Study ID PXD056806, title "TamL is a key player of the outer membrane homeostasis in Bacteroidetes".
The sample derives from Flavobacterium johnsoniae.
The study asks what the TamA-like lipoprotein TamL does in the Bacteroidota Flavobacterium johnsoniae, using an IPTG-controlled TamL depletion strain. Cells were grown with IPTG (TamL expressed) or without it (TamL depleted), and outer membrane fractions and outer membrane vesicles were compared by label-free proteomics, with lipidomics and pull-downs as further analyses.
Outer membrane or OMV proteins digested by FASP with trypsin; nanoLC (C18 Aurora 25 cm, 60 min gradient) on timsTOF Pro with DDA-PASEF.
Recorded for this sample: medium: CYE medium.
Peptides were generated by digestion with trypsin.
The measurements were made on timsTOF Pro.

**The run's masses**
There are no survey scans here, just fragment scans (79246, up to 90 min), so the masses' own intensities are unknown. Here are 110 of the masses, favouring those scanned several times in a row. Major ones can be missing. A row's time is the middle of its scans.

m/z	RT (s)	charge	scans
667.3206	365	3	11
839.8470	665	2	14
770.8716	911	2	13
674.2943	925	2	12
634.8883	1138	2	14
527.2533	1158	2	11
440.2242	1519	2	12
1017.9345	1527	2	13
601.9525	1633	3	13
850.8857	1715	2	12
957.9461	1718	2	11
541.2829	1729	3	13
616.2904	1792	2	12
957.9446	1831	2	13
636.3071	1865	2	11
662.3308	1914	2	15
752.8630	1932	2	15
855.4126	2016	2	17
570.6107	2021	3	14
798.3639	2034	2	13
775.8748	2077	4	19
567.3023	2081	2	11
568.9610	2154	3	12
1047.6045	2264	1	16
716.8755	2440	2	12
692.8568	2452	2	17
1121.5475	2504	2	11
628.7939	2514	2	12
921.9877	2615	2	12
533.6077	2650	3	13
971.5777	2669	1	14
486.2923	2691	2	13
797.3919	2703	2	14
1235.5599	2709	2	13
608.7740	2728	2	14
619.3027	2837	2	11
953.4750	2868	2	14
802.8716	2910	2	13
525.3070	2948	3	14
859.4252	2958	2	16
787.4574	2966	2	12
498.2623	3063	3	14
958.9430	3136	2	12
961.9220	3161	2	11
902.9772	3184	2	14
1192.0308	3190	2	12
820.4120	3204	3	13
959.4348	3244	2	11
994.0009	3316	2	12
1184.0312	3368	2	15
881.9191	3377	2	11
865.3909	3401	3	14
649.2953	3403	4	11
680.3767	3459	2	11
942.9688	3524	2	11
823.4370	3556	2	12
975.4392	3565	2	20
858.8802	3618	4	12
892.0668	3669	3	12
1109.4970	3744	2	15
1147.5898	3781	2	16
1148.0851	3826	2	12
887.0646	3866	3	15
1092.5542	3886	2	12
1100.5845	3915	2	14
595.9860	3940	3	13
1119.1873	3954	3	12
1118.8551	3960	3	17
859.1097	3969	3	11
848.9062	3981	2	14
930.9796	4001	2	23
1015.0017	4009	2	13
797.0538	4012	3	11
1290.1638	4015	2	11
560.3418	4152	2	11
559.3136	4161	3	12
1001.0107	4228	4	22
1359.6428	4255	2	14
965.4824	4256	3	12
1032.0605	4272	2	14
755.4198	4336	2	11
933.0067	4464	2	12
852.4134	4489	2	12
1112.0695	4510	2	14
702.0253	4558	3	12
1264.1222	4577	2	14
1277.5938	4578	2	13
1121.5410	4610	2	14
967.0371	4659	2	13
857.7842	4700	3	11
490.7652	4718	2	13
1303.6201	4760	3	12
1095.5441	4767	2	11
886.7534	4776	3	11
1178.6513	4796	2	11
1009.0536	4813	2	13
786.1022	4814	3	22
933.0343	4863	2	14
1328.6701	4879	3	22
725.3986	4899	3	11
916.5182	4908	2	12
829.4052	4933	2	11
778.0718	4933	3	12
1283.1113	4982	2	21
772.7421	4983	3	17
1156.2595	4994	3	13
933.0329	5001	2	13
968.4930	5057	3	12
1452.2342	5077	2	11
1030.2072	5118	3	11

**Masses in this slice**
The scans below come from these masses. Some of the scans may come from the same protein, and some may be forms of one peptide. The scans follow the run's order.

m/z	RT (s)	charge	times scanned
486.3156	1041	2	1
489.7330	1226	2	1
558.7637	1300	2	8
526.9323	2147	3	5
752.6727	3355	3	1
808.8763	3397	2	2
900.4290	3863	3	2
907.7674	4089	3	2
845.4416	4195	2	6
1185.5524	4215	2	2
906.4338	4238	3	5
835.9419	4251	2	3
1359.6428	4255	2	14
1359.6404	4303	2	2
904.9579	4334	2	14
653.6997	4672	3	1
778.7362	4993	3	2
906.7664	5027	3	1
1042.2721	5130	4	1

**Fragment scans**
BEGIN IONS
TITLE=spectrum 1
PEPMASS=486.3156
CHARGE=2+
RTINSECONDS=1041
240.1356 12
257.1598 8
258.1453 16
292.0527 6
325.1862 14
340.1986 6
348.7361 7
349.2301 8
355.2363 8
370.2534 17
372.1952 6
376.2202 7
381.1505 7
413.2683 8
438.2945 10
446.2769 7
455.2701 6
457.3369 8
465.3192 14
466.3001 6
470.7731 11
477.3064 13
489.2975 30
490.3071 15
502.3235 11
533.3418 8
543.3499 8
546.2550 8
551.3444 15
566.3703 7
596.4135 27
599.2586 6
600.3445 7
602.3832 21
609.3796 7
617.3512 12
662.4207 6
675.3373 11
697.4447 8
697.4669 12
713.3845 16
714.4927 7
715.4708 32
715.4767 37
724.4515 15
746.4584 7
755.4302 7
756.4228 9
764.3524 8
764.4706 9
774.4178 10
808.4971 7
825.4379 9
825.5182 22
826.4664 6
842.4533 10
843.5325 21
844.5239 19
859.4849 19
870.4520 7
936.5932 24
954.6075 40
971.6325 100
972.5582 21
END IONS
Matched peaks:
376.22,y(3)
489.30,y(4)
602.38,y(5)
715.47,y(6)
843.53,y(7)
257.16,b(2)
596.41,b(5)
697.47,b(6)
349.23,b(6)++
825.52,b(7)
413.27,b(7)++
258.15,y(2)-NH3
240.14,b(2)-NH3
465.32,b(4)-H2O
466.30,b(4)-NH3
808.50,b(7)-NH3
477.31,prec-H2O++
355.24,internal QLL
Proposed peptides: {"KQLLLTQK": "99%"}
From: RagB/SusD domain protein (Fjoh_0404, A5FMX2)

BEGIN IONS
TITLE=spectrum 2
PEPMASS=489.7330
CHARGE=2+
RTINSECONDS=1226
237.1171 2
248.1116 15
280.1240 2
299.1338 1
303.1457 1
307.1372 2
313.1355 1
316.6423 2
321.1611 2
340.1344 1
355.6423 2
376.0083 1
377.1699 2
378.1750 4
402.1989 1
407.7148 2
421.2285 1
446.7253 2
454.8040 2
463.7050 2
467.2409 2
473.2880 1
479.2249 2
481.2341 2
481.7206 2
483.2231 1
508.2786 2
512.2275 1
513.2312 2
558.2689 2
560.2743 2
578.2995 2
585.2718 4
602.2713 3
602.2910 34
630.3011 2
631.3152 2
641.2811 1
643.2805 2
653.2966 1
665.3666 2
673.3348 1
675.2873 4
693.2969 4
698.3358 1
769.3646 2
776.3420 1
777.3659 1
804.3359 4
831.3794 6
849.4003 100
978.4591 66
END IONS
Matched peaks: no ion series assigned
Proposed peptides: no reliable match

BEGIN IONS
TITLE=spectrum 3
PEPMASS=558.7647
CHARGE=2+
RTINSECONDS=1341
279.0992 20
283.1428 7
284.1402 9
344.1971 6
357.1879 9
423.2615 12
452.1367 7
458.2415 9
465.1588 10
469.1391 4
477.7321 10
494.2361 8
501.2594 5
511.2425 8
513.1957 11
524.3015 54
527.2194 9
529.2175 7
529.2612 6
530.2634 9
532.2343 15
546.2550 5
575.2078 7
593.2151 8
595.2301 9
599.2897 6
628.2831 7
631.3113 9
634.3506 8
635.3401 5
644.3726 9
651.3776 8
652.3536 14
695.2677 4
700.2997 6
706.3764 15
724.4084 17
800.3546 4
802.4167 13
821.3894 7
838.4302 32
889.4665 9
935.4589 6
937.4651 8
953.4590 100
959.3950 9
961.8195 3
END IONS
Matched peaks:
423.26,y(3)
524.30,y(4)
652.35,y(5)
838.43,y(7)
953.46,y(8)
279.10,b(2)
465.16,b(4)
593.22,b(5)
634.35,y(5)-H2O
635.34,y(5)-NH3
706.38,y(6)-NH3
821.39,y(7)-NH3
935.46,y(8)-H2O
575.21,b(5)-H2O
Proposed peptides: {"YDDAQTIYK": "99%"}
From: RagB/SusD domain protein (Fjoh_0404, A5FMX2)

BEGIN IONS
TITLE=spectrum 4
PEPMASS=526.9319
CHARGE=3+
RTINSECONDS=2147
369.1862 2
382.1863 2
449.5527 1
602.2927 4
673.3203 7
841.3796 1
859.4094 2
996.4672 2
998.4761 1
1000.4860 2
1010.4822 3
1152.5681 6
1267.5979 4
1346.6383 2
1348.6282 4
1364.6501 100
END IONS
Matched peaks:
602.29,y(4)
859.41,y(6)
996.47,y(7)
1152.57,y(8)
1267.60,y(9)
1364.65,y(10)
1346.64,y(10)-H2O
369.19,internal PDR
Proposed peptides: {"TIPDRHWATYYR": "99%"}
From: RagB/SusD domain protein (Fjoh_0404, A5FMX2)

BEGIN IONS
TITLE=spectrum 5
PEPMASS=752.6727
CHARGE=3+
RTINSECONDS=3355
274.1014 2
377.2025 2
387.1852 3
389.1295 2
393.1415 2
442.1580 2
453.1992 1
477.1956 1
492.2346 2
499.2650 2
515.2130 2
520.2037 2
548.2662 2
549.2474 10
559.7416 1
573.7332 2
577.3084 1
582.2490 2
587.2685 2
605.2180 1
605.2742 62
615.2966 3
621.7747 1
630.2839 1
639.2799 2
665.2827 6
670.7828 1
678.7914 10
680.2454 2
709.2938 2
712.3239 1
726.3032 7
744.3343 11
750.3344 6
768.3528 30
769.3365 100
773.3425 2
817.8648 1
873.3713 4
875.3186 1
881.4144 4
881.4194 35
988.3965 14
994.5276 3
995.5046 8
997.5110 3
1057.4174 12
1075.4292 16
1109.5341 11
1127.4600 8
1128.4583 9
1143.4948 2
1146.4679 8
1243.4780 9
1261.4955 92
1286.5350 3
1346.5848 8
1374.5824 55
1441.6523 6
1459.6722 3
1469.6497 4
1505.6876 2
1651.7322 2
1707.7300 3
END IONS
Matched peaks:
548.27,y(5)
768.35,y(7)
994.53,y(9)
1109.53,y(10)
582.25,b(5)
639.28,b(6)
726.30,b(7)
873.37,b(8)
988.40,b(9)
1075.43,b(10)
1146.47,b(11)
573.73,b(11)++
1261.50,b(12)
1374.58,b(13)
744.33,b(14)++
1707.73,b(16)
587.27,y(6)-H2O
750.33,y(7)-H2O
1057.42,b(10)-H2O
1128.46,b(11)-H2O
1243.48,b(12)-H2O
678.79,b(13)-H2O++
1469.65,b(14)-H2O
1346.58,a(13)
274.10,internal SEG
387.19,internal SADL
389.13,internal DSAD
393.14,internal YGGD
Proposed peptides: {"LDHSEGSFDSADLIYGGDTQK at M+1": "90%"}
From: RagB/SusD domain protein (Fjoh_0404, A5FMX2)

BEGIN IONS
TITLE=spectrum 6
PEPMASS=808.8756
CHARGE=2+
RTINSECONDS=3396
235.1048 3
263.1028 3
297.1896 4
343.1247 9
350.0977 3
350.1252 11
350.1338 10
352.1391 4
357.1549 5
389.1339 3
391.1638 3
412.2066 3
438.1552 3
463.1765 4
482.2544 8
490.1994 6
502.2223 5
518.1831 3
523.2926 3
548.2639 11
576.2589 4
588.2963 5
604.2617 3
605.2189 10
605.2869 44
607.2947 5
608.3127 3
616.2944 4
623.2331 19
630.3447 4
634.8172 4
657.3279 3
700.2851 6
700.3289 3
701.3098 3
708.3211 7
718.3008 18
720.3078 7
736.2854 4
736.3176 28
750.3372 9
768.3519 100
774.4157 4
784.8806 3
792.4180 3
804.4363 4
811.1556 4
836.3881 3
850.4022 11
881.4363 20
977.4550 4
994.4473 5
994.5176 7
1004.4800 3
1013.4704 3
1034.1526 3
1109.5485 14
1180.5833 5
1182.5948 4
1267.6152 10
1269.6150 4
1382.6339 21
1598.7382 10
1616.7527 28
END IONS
Matched peaks:
548.26,y(5)
605.29,y(6)
768.35,y(7)
881.44,y(8)
994.52,y(9)
1109.55,y(10)
1180.58,y(11)
1267.62,y(12)
1382.63,y(13)
235.10,b(2)
350.13,b(3)
623.23,b(6)
736.32,b(7)
750.34,y(7)-H2O
490.20,b(5)-H2O
605.22,b(6)-H2O
718.30,b(7)-H2O
994.45,b(9)-H2O
708.32,a(7)
1616.75,prec
263.10,internal FD
Proposed peptides: {"SFDSADLIYGGDTQK": "99%"}
From: RagB/SusD domain protein (Fjoh_0404, A5FMX2)

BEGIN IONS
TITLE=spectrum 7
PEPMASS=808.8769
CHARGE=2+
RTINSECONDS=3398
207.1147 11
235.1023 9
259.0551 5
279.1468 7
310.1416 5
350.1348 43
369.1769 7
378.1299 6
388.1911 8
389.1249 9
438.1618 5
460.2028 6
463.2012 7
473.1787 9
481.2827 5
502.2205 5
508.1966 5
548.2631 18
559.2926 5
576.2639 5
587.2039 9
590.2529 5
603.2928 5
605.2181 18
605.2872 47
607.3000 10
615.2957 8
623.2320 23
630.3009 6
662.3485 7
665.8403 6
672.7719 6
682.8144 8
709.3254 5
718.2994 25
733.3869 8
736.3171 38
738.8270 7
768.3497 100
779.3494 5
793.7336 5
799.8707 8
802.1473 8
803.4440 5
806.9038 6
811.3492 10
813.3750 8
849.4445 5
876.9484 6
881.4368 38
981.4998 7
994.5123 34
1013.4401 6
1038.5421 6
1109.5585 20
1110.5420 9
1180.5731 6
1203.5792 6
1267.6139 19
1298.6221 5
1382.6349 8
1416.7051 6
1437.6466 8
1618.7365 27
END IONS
The same precursor as scan 6 and at about the same time. Shared peaks include scan 6's y(6), y(7), y(8), y(9), y(10), y(11), y(12) and y(13).
Matched peaks:
548.26,y(5)
605.29,y(6)
768.35,y(7)
881.44,y(8)
994.51,y(9)
1109.56,y(10)
1180.57,y(11)
1267.61,y(12)
1382.63,y(13)
350.13,b(3)
508.20,b(5)
623.23,b(6)
736.32,b(7)
682.81,y(13)-H2O++
605.22,b(6)-H2O
718.30,b(7)-H2O
207.11,a(2)
799.87,prec-H2O++
Proposed peptides: {"SFDSADLIYGGDTQK": "99%"}
From: RagB/SusD domain protein (Fjoh_0404, A5FMX2)

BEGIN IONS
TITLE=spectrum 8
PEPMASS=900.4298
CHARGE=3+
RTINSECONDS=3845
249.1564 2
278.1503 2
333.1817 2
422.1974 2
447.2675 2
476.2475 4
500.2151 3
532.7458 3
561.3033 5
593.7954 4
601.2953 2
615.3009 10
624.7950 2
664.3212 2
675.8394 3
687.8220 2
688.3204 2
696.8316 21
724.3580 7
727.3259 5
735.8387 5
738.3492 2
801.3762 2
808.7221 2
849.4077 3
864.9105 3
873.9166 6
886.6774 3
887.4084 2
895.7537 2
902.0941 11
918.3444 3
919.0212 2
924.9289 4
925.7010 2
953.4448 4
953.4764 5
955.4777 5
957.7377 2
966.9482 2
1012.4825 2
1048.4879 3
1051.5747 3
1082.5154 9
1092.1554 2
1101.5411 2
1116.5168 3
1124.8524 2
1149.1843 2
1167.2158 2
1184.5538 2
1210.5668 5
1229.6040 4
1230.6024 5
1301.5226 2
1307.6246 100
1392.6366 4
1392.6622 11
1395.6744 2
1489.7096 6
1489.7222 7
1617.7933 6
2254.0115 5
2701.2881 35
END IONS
Matched peaks:
333.18,y(3)
561.30,y(5)
724.36,y(6)
953.48,y(8)
1082.52,y(9)
1210.57,y(10)
1307.62,y(11)
735.84,y(12)++
849.41,y(14)++
1048.49,y(17)++
476.25,b(4)
1101.54,b(9)
1229.60,b(10)
1392.66,b(11)
1489.71,b(12)
1617.79,b(13)
2254.01,b(18)
532.75,y(9)-H2O++
727.33,y(12)-NH3++
249.16,a(2)
1230.60,b(10) iso1
Proposed peptides: {"LYAQQWT(-h2o)EVQYPQETQYDLTGR": "65%", "LYAQQWTE(-h2o)VQYPQETQYDLTGR": "25%"}
The site of the modification is ambiguous.
From: RagB/SusD domain protein (Fjoh_0404, A5FMX2)

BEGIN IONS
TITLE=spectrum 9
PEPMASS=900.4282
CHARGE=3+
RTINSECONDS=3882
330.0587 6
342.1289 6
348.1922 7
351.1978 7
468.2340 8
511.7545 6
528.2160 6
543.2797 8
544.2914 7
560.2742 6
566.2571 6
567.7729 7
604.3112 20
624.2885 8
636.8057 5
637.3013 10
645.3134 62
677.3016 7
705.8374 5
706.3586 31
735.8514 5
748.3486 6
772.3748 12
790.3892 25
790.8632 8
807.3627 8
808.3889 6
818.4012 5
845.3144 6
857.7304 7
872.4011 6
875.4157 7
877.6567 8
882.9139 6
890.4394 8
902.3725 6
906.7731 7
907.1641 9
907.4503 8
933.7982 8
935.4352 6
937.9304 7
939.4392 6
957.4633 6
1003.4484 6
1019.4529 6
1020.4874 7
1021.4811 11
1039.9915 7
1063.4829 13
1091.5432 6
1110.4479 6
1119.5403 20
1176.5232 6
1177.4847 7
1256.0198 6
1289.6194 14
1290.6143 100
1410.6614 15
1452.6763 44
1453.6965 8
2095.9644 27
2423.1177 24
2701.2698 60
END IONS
Matched peaks:
543.28,y(5)
706.36,y(6)
468.23,y(8)++
1289.62,y(11)
645.31,y(11)++
1452.68,y(12)
790.86,y(13)++
2095.96,y(17)
2423.12,y(20)
348.19,b(3)
604.31,b(5)
790.39,b(6)
1020.49,b(8)
1119.54,b(9)
1410.66,b(11)
636.81,y(11)-NH3++
1039.99,y(17)-NH3++
772.37,b(6)-H2O
1003.45,b(8)-NH3
Proposed peptides: {"LYAQQWTEVQYPQETQYDLT(-h2o)GR": "60%", "LYAQQWTEVQYPQETQYD(-h2o)LTGR": "25%"}
The site of the modification is ambiguous.
From: RagB/SusD domain protein (Fjoh_0404, A5FMX2)

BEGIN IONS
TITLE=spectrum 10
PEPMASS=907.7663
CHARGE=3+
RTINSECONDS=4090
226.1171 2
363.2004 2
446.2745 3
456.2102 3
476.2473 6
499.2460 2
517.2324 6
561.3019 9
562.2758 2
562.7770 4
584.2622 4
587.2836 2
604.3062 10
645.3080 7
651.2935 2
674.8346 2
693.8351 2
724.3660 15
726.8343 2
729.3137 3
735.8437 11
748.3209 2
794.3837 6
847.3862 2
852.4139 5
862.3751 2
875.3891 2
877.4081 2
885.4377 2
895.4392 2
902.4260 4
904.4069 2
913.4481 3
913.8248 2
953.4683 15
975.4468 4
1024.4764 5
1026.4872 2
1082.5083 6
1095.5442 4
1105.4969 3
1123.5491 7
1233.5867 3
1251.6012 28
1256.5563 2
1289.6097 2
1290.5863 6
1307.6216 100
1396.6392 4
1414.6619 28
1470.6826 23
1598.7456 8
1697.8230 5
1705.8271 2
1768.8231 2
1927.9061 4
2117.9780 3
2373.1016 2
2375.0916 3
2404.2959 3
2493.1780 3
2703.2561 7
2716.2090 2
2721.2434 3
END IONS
Matched peaks:
446.27,y(4)
561.30,y(5)
724.37,y(6)
852.41,y(7)
953.47,y(8)
1082.51,y(9)
1307.62,y(11)
1470.68,y(12)
735.84,y(12)++
1598.75,y(13)
1697.82,y(14)
1927.91,y(16)
2117.98,y(17)
476.25,b(4)
604.31,b(5)
794.38,b(6)
895.44,b(7)
1024.48,b(8)
1123.55,b(9)
1251.60,b(10)
1414.66,b(11)
1768.82,b(14)
1289.61,y(11)-H2O
1290.59,y(11)-NH3
645.31,y(11)-H2O++
726.83,y(12)-H2O++
587.28,b(5)-NH3
877.41,b(7)-H2O
1233.59,b(10)-H2O
1396.64,b(11)-H2O
1095.54,a(9)
226.12,internal PQ
456.21,internal PQET
Proposed peptides: {"LYAQQW(kyn)TEVQYPQETQYDLTGR": "90%"}
From: RagB/SusD domain protein (Fjoh_0404, A5FMX2)

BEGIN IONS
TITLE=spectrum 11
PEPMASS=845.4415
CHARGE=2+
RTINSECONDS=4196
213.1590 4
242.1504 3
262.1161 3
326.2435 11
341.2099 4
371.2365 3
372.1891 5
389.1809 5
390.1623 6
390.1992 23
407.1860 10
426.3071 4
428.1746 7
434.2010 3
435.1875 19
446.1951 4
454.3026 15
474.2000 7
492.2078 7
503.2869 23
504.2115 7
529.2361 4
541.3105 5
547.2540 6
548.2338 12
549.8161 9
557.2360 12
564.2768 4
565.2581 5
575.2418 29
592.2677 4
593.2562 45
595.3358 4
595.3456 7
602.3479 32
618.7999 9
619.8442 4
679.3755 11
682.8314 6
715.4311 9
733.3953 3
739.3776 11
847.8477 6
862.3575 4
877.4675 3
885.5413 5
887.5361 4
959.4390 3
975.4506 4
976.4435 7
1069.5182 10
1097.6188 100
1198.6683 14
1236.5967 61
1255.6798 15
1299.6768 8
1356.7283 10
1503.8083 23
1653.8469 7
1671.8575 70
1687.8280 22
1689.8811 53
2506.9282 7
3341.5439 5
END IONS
Matched peaks:
390.20,y(3)
503.29,y(4)
602.35,y(5)
715.43,y(6)
885.54,y(8)
1097.62,y(10)
1198.67,y(11)
1255.68,y(12)
1356.73,y(13)
1503.81,y(14)
435.19,b(4)
492.21,b(5)
593.26,b(6)
862.36,b(9)
975.45,b(10)
372.19,y(3)-H2O
619.84,y(12)-NH3++
474.20,b(5)-H2O
575.24,b(6)-H2O
565.26,a(6)
213.16,internal IV
326.24,internal LIV
595.35,internal PDGLIV
Proposed peptides: {"AN(deam)FTGTPDGLIVIENK": "98%"}
From: RagB/SusD domain protein (Fjoh_0404, A5FMX2)

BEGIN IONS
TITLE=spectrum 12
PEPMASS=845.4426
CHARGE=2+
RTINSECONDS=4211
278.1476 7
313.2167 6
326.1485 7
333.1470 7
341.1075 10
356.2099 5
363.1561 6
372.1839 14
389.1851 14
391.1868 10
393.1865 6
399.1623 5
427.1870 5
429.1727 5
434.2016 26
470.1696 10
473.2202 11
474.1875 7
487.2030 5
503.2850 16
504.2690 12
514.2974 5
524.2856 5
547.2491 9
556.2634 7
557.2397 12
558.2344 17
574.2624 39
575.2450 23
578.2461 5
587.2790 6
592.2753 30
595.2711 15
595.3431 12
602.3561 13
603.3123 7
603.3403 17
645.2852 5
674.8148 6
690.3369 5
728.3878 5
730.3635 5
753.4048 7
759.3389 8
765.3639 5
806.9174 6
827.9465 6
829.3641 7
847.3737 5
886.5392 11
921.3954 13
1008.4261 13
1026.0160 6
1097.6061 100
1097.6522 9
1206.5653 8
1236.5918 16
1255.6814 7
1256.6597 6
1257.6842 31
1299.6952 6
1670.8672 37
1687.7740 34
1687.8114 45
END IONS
Matched peaks:
391.19,y(3)
504.27,y(4)
603.34,y(5)
886.54,y(8)
1256.66,y(12)
434.20,b(4)
592.28,b(6)
1299.70,b(13)
473.22,b(5)-H2O
574.26,b(6)-H2O
575.25,b(6)-NH3
Proposed peptides: {"ANFTGTPDGLIVIEN(deam)K": "55%", "ANFTGTPDGLIVIENK at M+1": "5%"}
Either deamidation, or the instrument picked a heavier isotope.
From: RagB/SusD domain protein (Fjoh_0404, A5FMX2), if the peptide is right

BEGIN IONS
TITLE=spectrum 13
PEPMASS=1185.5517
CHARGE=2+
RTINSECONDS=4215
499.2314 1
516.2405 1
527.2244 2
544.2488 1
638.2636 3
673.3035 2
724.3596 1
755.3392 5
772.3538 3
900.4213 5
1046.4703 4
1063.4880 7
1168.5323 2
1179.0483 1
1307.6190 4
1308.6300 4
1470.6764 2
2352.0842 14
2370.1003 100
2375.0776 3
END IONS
Relative to scan 10, the neutral mass is about 351.19 Da lighter. Recurring here: that scan's y(6), y(11) and y(12). Moved by the same mass: scan 10's b(7) to 544.25 (b(4) here), b(8) to 673.30 (b(5) here), b(9) to 772.35 (b(6) here), b(10) to 900.42 (b(7) here), b(11) to 1063.49 (b(8) here).
Matched peaks:
724.36,y(6)
1307.62,y(11)
1470.68,y(12)
544.25,b(4)
673.30,b(5)
772.35,b(6)
900.42,b(7)
1063.49,b(8)
527.22,b(4)-NH3
755.34,b(6)-NH3
1046.47,b(8)-NH3
2370.10,prec
516.24,internal WTEV
1308.63,y(11) iso1
Proposed peptides: {"QQWTEVQYPQETQYDLTGR": "90%"}
From: RagB/SusD domain protein (Fjoh_0404, A5FMX2)

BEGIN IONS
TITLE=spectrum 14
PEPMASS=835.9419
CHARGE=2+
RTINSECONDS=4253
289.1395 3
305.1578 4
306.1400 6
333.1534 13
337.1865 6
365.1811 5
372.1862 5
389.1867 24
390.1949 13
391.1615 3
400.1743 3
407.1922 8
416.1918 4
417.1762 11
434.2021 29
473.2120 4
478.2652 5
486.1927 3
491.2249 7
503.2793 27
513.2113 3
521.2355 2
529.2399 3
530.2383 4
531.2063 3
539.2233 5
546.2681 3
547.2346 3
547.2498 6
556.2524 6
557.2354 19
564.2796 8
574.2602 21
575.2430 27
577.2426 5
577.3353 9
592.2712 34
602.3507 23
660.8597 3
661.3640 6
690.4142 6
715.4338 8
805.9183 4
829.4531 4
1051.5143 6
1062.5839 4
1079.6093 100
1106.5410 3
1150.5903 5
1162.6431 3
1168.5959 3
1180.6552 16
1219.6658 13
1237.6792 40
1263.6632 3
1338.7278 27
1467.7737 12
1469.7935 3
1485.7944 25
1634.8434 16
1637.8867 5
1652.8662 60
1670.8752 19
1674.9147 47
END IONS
Relative to scan 11, the neutral mass is about 19.00 Da lighter. The peaks in common include that scan's y(3), y(4), y(5) and y(6).
Matched peaks:
390.19,y(3)
503.28,y(4)
602.35,y(5)
715.43,y(6)
1079.61,y(10)
1180.66,y(11)
1237.68,y(12)
1338.73,y(13)
1485.79,y(14)
333.15,b(3)
434.20,b(4)
491.22,b(5)
592.27,b(6)
1168.60,b(12)
372.19,y(3)-H2O
1062.58,y(10)-NH3
1162.64,y(11)-H2O
1219.67,y(12)-H2O
660.86,y(13)-H2O++
1467.77,y(14)-H2O
416.19,b(4)-H2O
417.18,b(4)-NH3
473.21,b(5)-H2O
574.26,b(6)-H2O
575.24,b(6)-NH3
1051.51,b(11)-H2O
1150.59,b(12)-H2O
1263.66,b(13)-H2O
305.16,a(3)
564.28,a(6)
1670.88,prec
365.18,internal PD(-h2o)GL
407.19,internal FTGT
478.27,internal PD(-h2o)GLI
577.34,internal PD(-h2o)GLIV
Proposed peptides: {"ANFTGTPD(-h2o)GLIVIENK": "85%"}
From: RagB/SusD domain protein (Fjoh_0404, A5FMX2)

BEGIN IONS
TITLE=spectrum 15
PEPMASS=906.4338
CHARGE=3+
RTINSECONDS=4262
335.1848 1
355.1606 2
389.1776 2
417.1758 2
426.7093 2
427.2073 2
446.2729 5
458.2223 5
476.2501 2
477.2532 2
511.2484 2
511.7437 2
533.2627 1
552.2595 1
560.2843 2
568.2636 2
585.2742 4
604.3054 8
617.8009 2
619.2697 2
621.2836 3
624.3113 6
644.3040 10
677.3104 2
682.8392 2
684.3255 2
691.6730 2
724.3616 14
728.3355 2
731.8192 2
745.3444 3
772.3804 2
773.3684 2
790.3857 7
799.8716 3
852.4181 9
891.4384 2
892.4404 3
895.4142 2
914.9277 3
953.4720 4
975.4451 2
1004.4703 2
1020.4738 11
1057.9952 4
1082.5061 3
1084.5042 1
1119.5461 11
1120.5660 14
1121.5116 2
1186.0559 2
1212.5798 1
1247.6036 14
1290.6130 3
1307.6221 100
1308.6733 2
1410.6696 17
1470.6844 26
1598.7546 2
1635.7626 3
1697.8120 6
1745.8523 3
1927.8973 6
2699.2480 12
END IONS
Compared with scan 10, this peptide measures about 4.00 Da lighter. Recurring here: scan 10's y(7), y(8), y(9), y(11), y(12), y(13), y(14) and y(16). Moved by the same mass: that scan's b(6) to 790.39, b(7) to 891.44, b(8) to 1020.47, b(9) to 1119.55, b(10) to 1247.60.
Matched peaks:
446.27,y(4)
724.36,y(6)
852.42,y(7)
426.71,y(7)++
953.47,y(8)
1082.51,y(9)
1307.62,y(11)
1470.68,y(12)
1598.75,y(13)
799.87,y(13)++
1697.81,y(14)
1927.90,y(16)
1121.51,y(18)++
476.25,b(4)
604.31,b(5)
790.39,b(6)
891.44,b(7)
1020.47,b(8)
1119.55,b(9)
1247.60,b(10)
1410.67,b(11)
1635.76,b(13)
1290.61,y(11)-NH3
772.38,b(6)-H2O
773.37,b(6)-NH3
355.16,internal PQE
417.18,internal WTE
458.22,internal TEVQ
Proposed peptides: {"LYAQQWTEVQYPQETQYDLTGR": "99%"}
From: RagB/SusD domain protein (Fjoh_0404, A5FMX2)

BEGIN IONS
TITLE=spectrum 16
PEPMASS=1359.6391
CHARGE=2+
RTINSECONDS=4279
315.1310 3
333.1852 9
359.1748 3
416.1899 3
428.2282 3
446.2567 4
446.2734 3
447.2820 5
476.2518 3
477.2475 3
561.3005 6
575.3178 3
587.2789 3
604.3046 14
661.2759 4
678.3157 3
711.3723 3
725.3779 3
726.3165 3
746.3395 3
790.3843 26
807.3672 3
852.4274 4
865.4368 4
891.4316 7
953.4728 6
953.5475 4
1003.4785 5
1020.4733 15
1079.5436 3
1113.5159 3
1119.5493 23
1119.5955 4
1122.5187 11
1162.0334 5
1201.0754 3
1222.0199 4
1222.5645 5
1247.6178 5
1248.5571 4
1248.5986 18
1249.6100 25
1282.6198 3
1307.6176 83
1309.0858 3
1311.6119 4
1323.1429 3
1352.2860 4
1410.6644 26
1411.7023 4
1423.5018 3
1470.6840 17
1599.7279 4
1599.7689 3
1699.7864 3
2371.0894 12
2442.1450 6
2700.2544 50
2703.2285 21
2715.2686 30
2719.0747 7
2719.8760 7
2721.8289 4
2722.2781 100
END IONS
Against scan 15, the neutral mass is about 0.98 Da heavier. The peaks in common include that scan's b(7), b(8), b(9), y(4), y(7), y(8), y(11) and y(12). Shifted by that mass: that scan's b(10) to 1248.60, y(13) to 1599.73.
Matched peaks:
333.19,y(3)
446.27,y(4)
561.30,y(5)
852.43,y(7)
953.47,y(8)
1307.62,y(11)
1470.68,y(12)
1599.73,y(13)
2371.09,y(19)
2442.15,y(20)
476.25,b(4)
604.30,b(5)
790.38,b(6)
891.43,b(7)
1020.47,b(8)
1119.55,b(9)
1248.60,b(10)
1113.52,y(18)-NH3++
587.28,b(5)-NH3
1249.61,b(10) iso1
Proposed peptides: {"LYAQQWTEVQ(deam)YPQETQYDLTGR": "99%"}
From: RagB/SusD domain protein (Fjoh_0404, A5FMX2)

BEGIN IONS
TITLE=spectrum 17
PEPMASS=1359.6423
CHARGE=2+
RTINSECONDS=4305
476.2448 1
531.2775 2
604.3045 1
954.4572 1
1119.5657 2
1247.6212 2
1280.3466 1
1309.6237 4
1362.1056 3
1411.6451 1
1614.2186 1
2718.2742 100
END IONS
Matched peaks:
954.46,y(8)
476.24,b(4)
604.30,b(5)
1119.57,b(9)
1247.62,b(10)
2718.27,prec
Proposed peptides: {"LYAQQWTEVQYPQETQ(deam)YDLTGR": "35%"}
From: RagB/SusD domain protein (Fjoh_0404, A5FMX2), if the peptide is right

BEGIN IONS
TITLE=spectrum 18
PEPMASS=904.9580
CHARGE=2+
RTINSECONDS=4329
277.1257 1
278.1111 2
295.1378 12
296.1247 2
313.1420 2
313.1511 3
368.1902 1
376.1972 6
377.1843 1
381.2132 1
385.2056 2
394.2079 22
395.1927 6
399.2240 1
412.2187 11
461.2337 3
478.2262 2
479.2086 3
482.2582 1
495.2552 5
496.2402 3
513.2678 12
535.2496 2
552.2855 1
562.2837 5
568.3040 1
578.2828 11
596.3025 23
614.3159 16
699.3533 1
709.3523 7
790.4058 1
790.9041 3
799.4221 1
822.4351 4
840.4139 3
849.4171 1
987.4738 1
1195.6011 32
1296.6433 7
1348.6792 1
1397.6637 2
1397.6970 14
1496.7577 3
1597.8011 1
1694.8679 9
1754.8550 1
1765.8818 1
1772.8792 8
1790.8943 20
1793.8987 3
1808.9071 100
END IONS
Matched peaks:
461.23,y(4)
562.28,y(5)
709.35,y(6)
822.44,y(7)
1195.60,y(10)
1296.64,y(11)
1397.70,y(12)
699.35,y(12)++
1496.76,y(13)
1597.80,y(14)
1694.87,y(15)
313.15,b(3)
412.22,b(4)
513.27,b(5)
614.32,b(6)
840.41,b(8)
987.47,b(9)
1348.68,b(12)
790.41,y(14)-H2O++
790.90,y(14)-NH3++
295.14,b(3)-H2O
296.12,b(3)-NH3
394.21,b(4)-H2O
395.19,b(4)-NH3
495.26,b(5)-H2O
496.24,b(5)-NH3
596.30,b(6)-H2O
1808.91,prec
399.22,internal PTVT
Proposed peptides: {"NPTVTTPEFLFTNAEK": "99%"}
From: RagB/SusD domain protein (Fjoh_0404, A5FMX2)

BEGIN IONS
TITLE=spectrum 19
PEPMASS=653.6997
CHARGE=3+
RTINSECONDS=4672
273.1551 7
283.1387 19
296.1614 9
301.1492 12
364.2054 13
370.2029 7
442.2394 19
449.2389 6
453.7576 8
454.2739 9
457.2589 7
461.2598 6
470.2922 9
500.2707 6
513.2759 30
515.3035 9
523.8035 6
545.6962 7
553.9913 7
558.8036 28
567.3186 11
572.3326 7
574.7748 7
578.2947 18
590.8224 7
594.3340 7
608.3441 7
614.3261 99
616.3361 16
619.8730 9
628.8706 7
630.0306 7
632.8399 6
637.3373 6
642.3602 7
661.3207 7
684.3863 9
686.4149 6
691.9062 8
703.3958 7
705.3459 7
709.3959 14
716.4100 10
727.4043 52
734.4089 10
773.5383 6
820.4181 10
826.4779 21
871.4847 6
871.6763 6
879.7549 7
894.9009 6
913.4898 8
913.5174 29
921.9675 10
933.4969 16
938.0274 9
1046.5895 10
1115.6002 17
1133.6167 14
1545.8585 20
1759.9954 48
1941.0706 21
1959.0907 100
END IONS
Matched peaks:
442.24,y(4)
513.28,y(5)
614.33,y(6)
727.40,y(7)
364.21,y(7)++
826.48,y(8)
913.52,y(9)
457.26,y(9)++
691.91,y(13)++
1545.86,y(14)
1760.00,y(16)
301.15,b(3)
820.42,b(7)
933.50,b(8)
1046.59,b(9)
523.80,b(9)++
1133.62,b(10)
567.32,b(10)++
709.40,y(7)-H2O
871.48,y(16)-H2O++
283.14,b(3)-H2O
1115.60,b(10)-H2O
558.80,b(10)-NH3++
608.34,b(11)-NH3++
273.16,a(3)
1959.09,prec
Proposed peptides: {"AQTIYKDLLSVLTAASHK": "99%"}
From: RagB/SusD domain protein (Fjoh_0404, A5FMX2)

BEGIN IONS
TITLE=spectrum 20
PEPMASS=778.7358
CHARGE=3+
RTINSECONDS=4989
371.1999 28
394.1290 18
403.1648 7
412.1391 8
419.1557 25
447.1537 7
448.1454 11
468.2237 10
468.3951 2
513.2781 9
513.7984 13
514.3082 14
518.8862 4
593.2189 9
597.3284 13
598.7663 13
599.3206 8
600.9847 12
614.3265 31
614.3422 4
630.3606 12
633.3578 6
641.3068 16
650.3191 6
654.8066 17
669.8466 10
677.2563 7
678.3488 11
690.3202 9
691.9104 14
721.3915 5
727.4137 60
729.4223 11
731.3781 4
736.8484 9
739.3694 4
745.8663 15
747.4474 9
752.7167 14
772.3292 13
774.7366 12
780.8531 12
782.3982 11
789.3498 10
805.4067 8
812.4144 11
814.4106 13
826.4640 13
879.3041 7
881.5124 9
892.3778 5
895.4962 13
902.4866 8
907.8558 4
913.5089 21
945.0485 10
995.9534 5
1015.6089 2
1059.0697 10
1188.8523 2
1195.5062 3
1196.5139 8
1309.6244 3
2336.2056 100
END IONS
Against scan 19, this peptide measures about 375.11 Da heavier. Recurring here: scan 19's y(5), y(6), y(7), y(8), y(9) and y(13)++. Moved by the same mass: scan 19's b(7) to 1195.51 (b(10) here).
Matched peaks:
371.20,y(3)
513.28,y(5)
614.33,y(6)
727.41,y(7)
826.46,y(8)
913.51,y(9)
513.80,y(10)++
691.91,y(13)++
394.13,b(3)
593.22,b(5)
789.35,b(7)
1195.51,b(10)
654.81,b(11)++
895.50,y(9)-H2O
447.15,b(4)-H2O
772.33,b(7)-NH3
745.87,b(13)-H2O++
Proposed peptides: {"YDDAQT(-h2o)IYKDLLSVLTAASHK": "80%", "YDDAQTIYKD(-h2o)LLSVLTAASHK": "5%"}
The site of the modification is ambiguous.
From: RagB/SusD domain protein (Fjoh_0404, A5FMX2)

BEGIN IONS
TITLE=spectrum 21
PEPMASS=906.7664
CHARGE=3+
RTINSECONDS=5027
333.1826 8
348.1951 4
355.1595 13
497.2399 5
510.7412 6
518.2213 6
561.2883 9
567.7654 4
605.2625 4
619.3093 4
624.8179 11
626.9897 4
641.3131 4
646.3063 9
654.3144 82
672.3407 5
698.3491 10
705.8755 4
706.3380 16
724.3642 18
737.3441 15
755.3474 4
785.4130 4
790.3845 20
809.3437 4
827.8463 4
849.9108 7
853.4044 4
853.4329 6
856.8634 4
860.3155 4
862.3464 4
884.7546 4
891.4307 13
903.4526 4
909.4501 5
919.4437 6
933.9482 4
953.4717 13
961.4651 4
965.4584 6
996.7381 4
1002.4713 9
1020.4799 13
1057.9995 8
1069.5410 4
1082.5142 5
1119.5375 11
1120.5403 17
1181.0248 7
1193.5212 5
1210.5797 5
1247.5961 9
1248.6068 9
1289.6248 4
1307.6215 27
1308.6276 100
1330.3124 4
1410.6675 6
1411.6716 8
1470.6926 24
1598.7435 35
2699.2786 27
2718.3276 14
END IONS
Matched peaks:
333.18,y(3)
561.29,y(5)
724.36,y(6)
953.47,y(8)
1082.51,y(9)
1210.58,y(10)
1307.62,y(11)
654.31,y(11)++
1470.69,y(12)
1598.74,y(13)
348.20,b(3)
790.38,b(6)
891.43,b(7)
1020.48,b(8)
1119.54,b(9)
1247.60,b(10)
1410.67,b(11)
706.34,y(6)-H2O
1193.52,y(10)-NH3
1289.62,y(11)-H2O
1002.47,b(8)-H2O
355.16,internal PQE
518.22,internal YPQE
1120.54,b(9) iso1
1248.61,b(10) iso1
1308.63,y(11) iso1
1411.67,b(11) iso1
Proposed peptides: {"LYAQQWTEVQYPQETQYDLTGR at M+1": "90%"}
From: RagB/SusD domain protein (Fjoh_0404, A5FMX2)

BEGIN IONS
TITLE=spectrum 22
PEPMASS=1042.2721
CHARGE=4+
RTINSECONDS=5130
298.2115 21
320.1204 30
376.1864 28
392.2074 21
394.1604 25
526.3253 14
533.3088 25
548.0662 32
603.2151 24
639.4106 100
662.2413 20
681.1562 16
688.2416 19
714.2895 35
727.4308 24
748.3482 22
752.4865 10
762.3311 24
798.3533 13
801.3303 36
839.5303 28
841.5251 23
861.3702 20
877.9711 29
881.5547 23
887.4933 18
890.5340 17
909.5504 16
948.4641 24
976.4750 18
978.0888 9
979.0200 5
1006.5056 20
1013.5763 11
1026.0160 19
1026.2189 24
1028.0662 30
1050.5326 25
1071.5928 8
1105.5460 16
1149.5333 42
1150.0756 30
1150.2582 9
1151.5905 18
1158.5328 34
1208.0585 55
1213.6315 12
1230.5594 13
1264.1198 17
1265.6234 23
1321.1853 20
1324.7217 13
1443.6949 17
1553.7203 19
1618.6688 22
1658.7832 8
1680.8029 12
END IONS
Matched peaks:
1006.51,y(9)
1680.80,y(15)
976.48,y(18)++
1264.12,y(23)++
298.21,b(3)
526.33,b(5)
639.41,b(6)
752.49,b(7)
839.53,b(8)
1149.53,y(21)-NH3++
1071.59,b(10)-H2O
394.16,internal YTE
Proposed peptides: {"IAIIDILSSYC(cam)YNILVDTFGDVPYTEALDIDGHPQPK": "90%"}
From: RagB/SusD domain protein (Fjoh_0404, A5FMX2)

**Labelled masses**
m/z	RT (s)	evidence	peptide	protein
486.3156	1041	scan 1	KQLLLTQK	RagB/SusD domain protein (A5FMX2)
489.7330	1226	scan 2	unknown	-
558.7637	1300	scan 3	YDDAQTIYK	RagB/SusD domain protein (A5FMX2)
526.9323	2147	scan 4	TIPDRHWATYYR	RagB/SusD domain protein (A5FMX2)
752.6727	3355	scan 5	LDHSEGSFDSADLIYGGDTQK at M+1	RagB/SusD domain protein (A5FMX2)
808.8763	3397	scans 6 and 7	SFDSADLIYGGDTQK	RagB/SusD domain protein (A5FMX2)
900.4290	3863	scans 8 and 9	LYAQQWT(-h2o)EVQYPQETQYDLTGR (site uncertain)	RagB/SusD domain protein (A5FMX2)
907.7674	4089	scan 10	LYAQQW(kyn)TEVQYPQETQYDLTGR	RagB/SusD domain protein (A5FMX2)
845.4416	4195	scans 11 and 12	AN(deam)FTGTPDGLIVIENK	RagB/SusD domain protein (A5FMX2)
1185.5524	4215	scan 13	QQWTEVQYPQETQYDLTGR	RagB/SusD domain protein (A5FMX2)
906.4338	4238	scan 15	LYAQQWTEVQYPQETQYDLTGR	RagB/SusD domain protein (A5FMX2)
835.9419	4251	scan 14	ANFTGTPD(-h2o)GLIVIENK	RagB/SusD domain protein (A5FMX2)
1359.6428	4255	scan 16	LYAQQWTEVQ(deam)YPQETQYDLTGR	RagB/SusD domain protein (A5FMX2)
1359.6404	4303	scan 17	LYAQQWTEVQYPQETQ(deam)YDLTGR (only a guess)	RagB/SusD domain protein (A5FMX2), if the peptide is right
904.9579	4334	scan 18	NPTVTTPEFLFTNAEK	RagB/SusD domain protein (A5FMX2)
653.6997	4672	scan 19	AQTIYKDLLSVLTAASHK	RagB/SusD domain protein (A5FMX2)
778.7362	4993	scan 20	YDDAQT(-h2o)IYKDLLSVLTAASHK (site uncertain)	RagB/SusD domain protein (A5FMX2)
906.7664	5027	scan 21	LYAQQWTEVQYPQETQYDLTGR at M+1	RagB/SusD domain protein (A5FMX2)
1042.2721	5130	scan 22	IAIIDILSSYC(cam)YNILVDTFGDVPYTEALDIDGHPQPK	RagB/SusD domain protein (A5FMX2)

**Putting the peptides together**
- Scans 1, 3, 4, 5, 6, 7, 8, 9, 10, 11, 13, 14, 15, 16, 18, 19, 20, 21 and 22: 12 peptides of RagB/SusD domain protein (Fjoh_0404, A5FMX2). These scans cover residues 31-46, 64-97 and 107-209 of its 488 residues. Scans 12 and 17 may belong here too.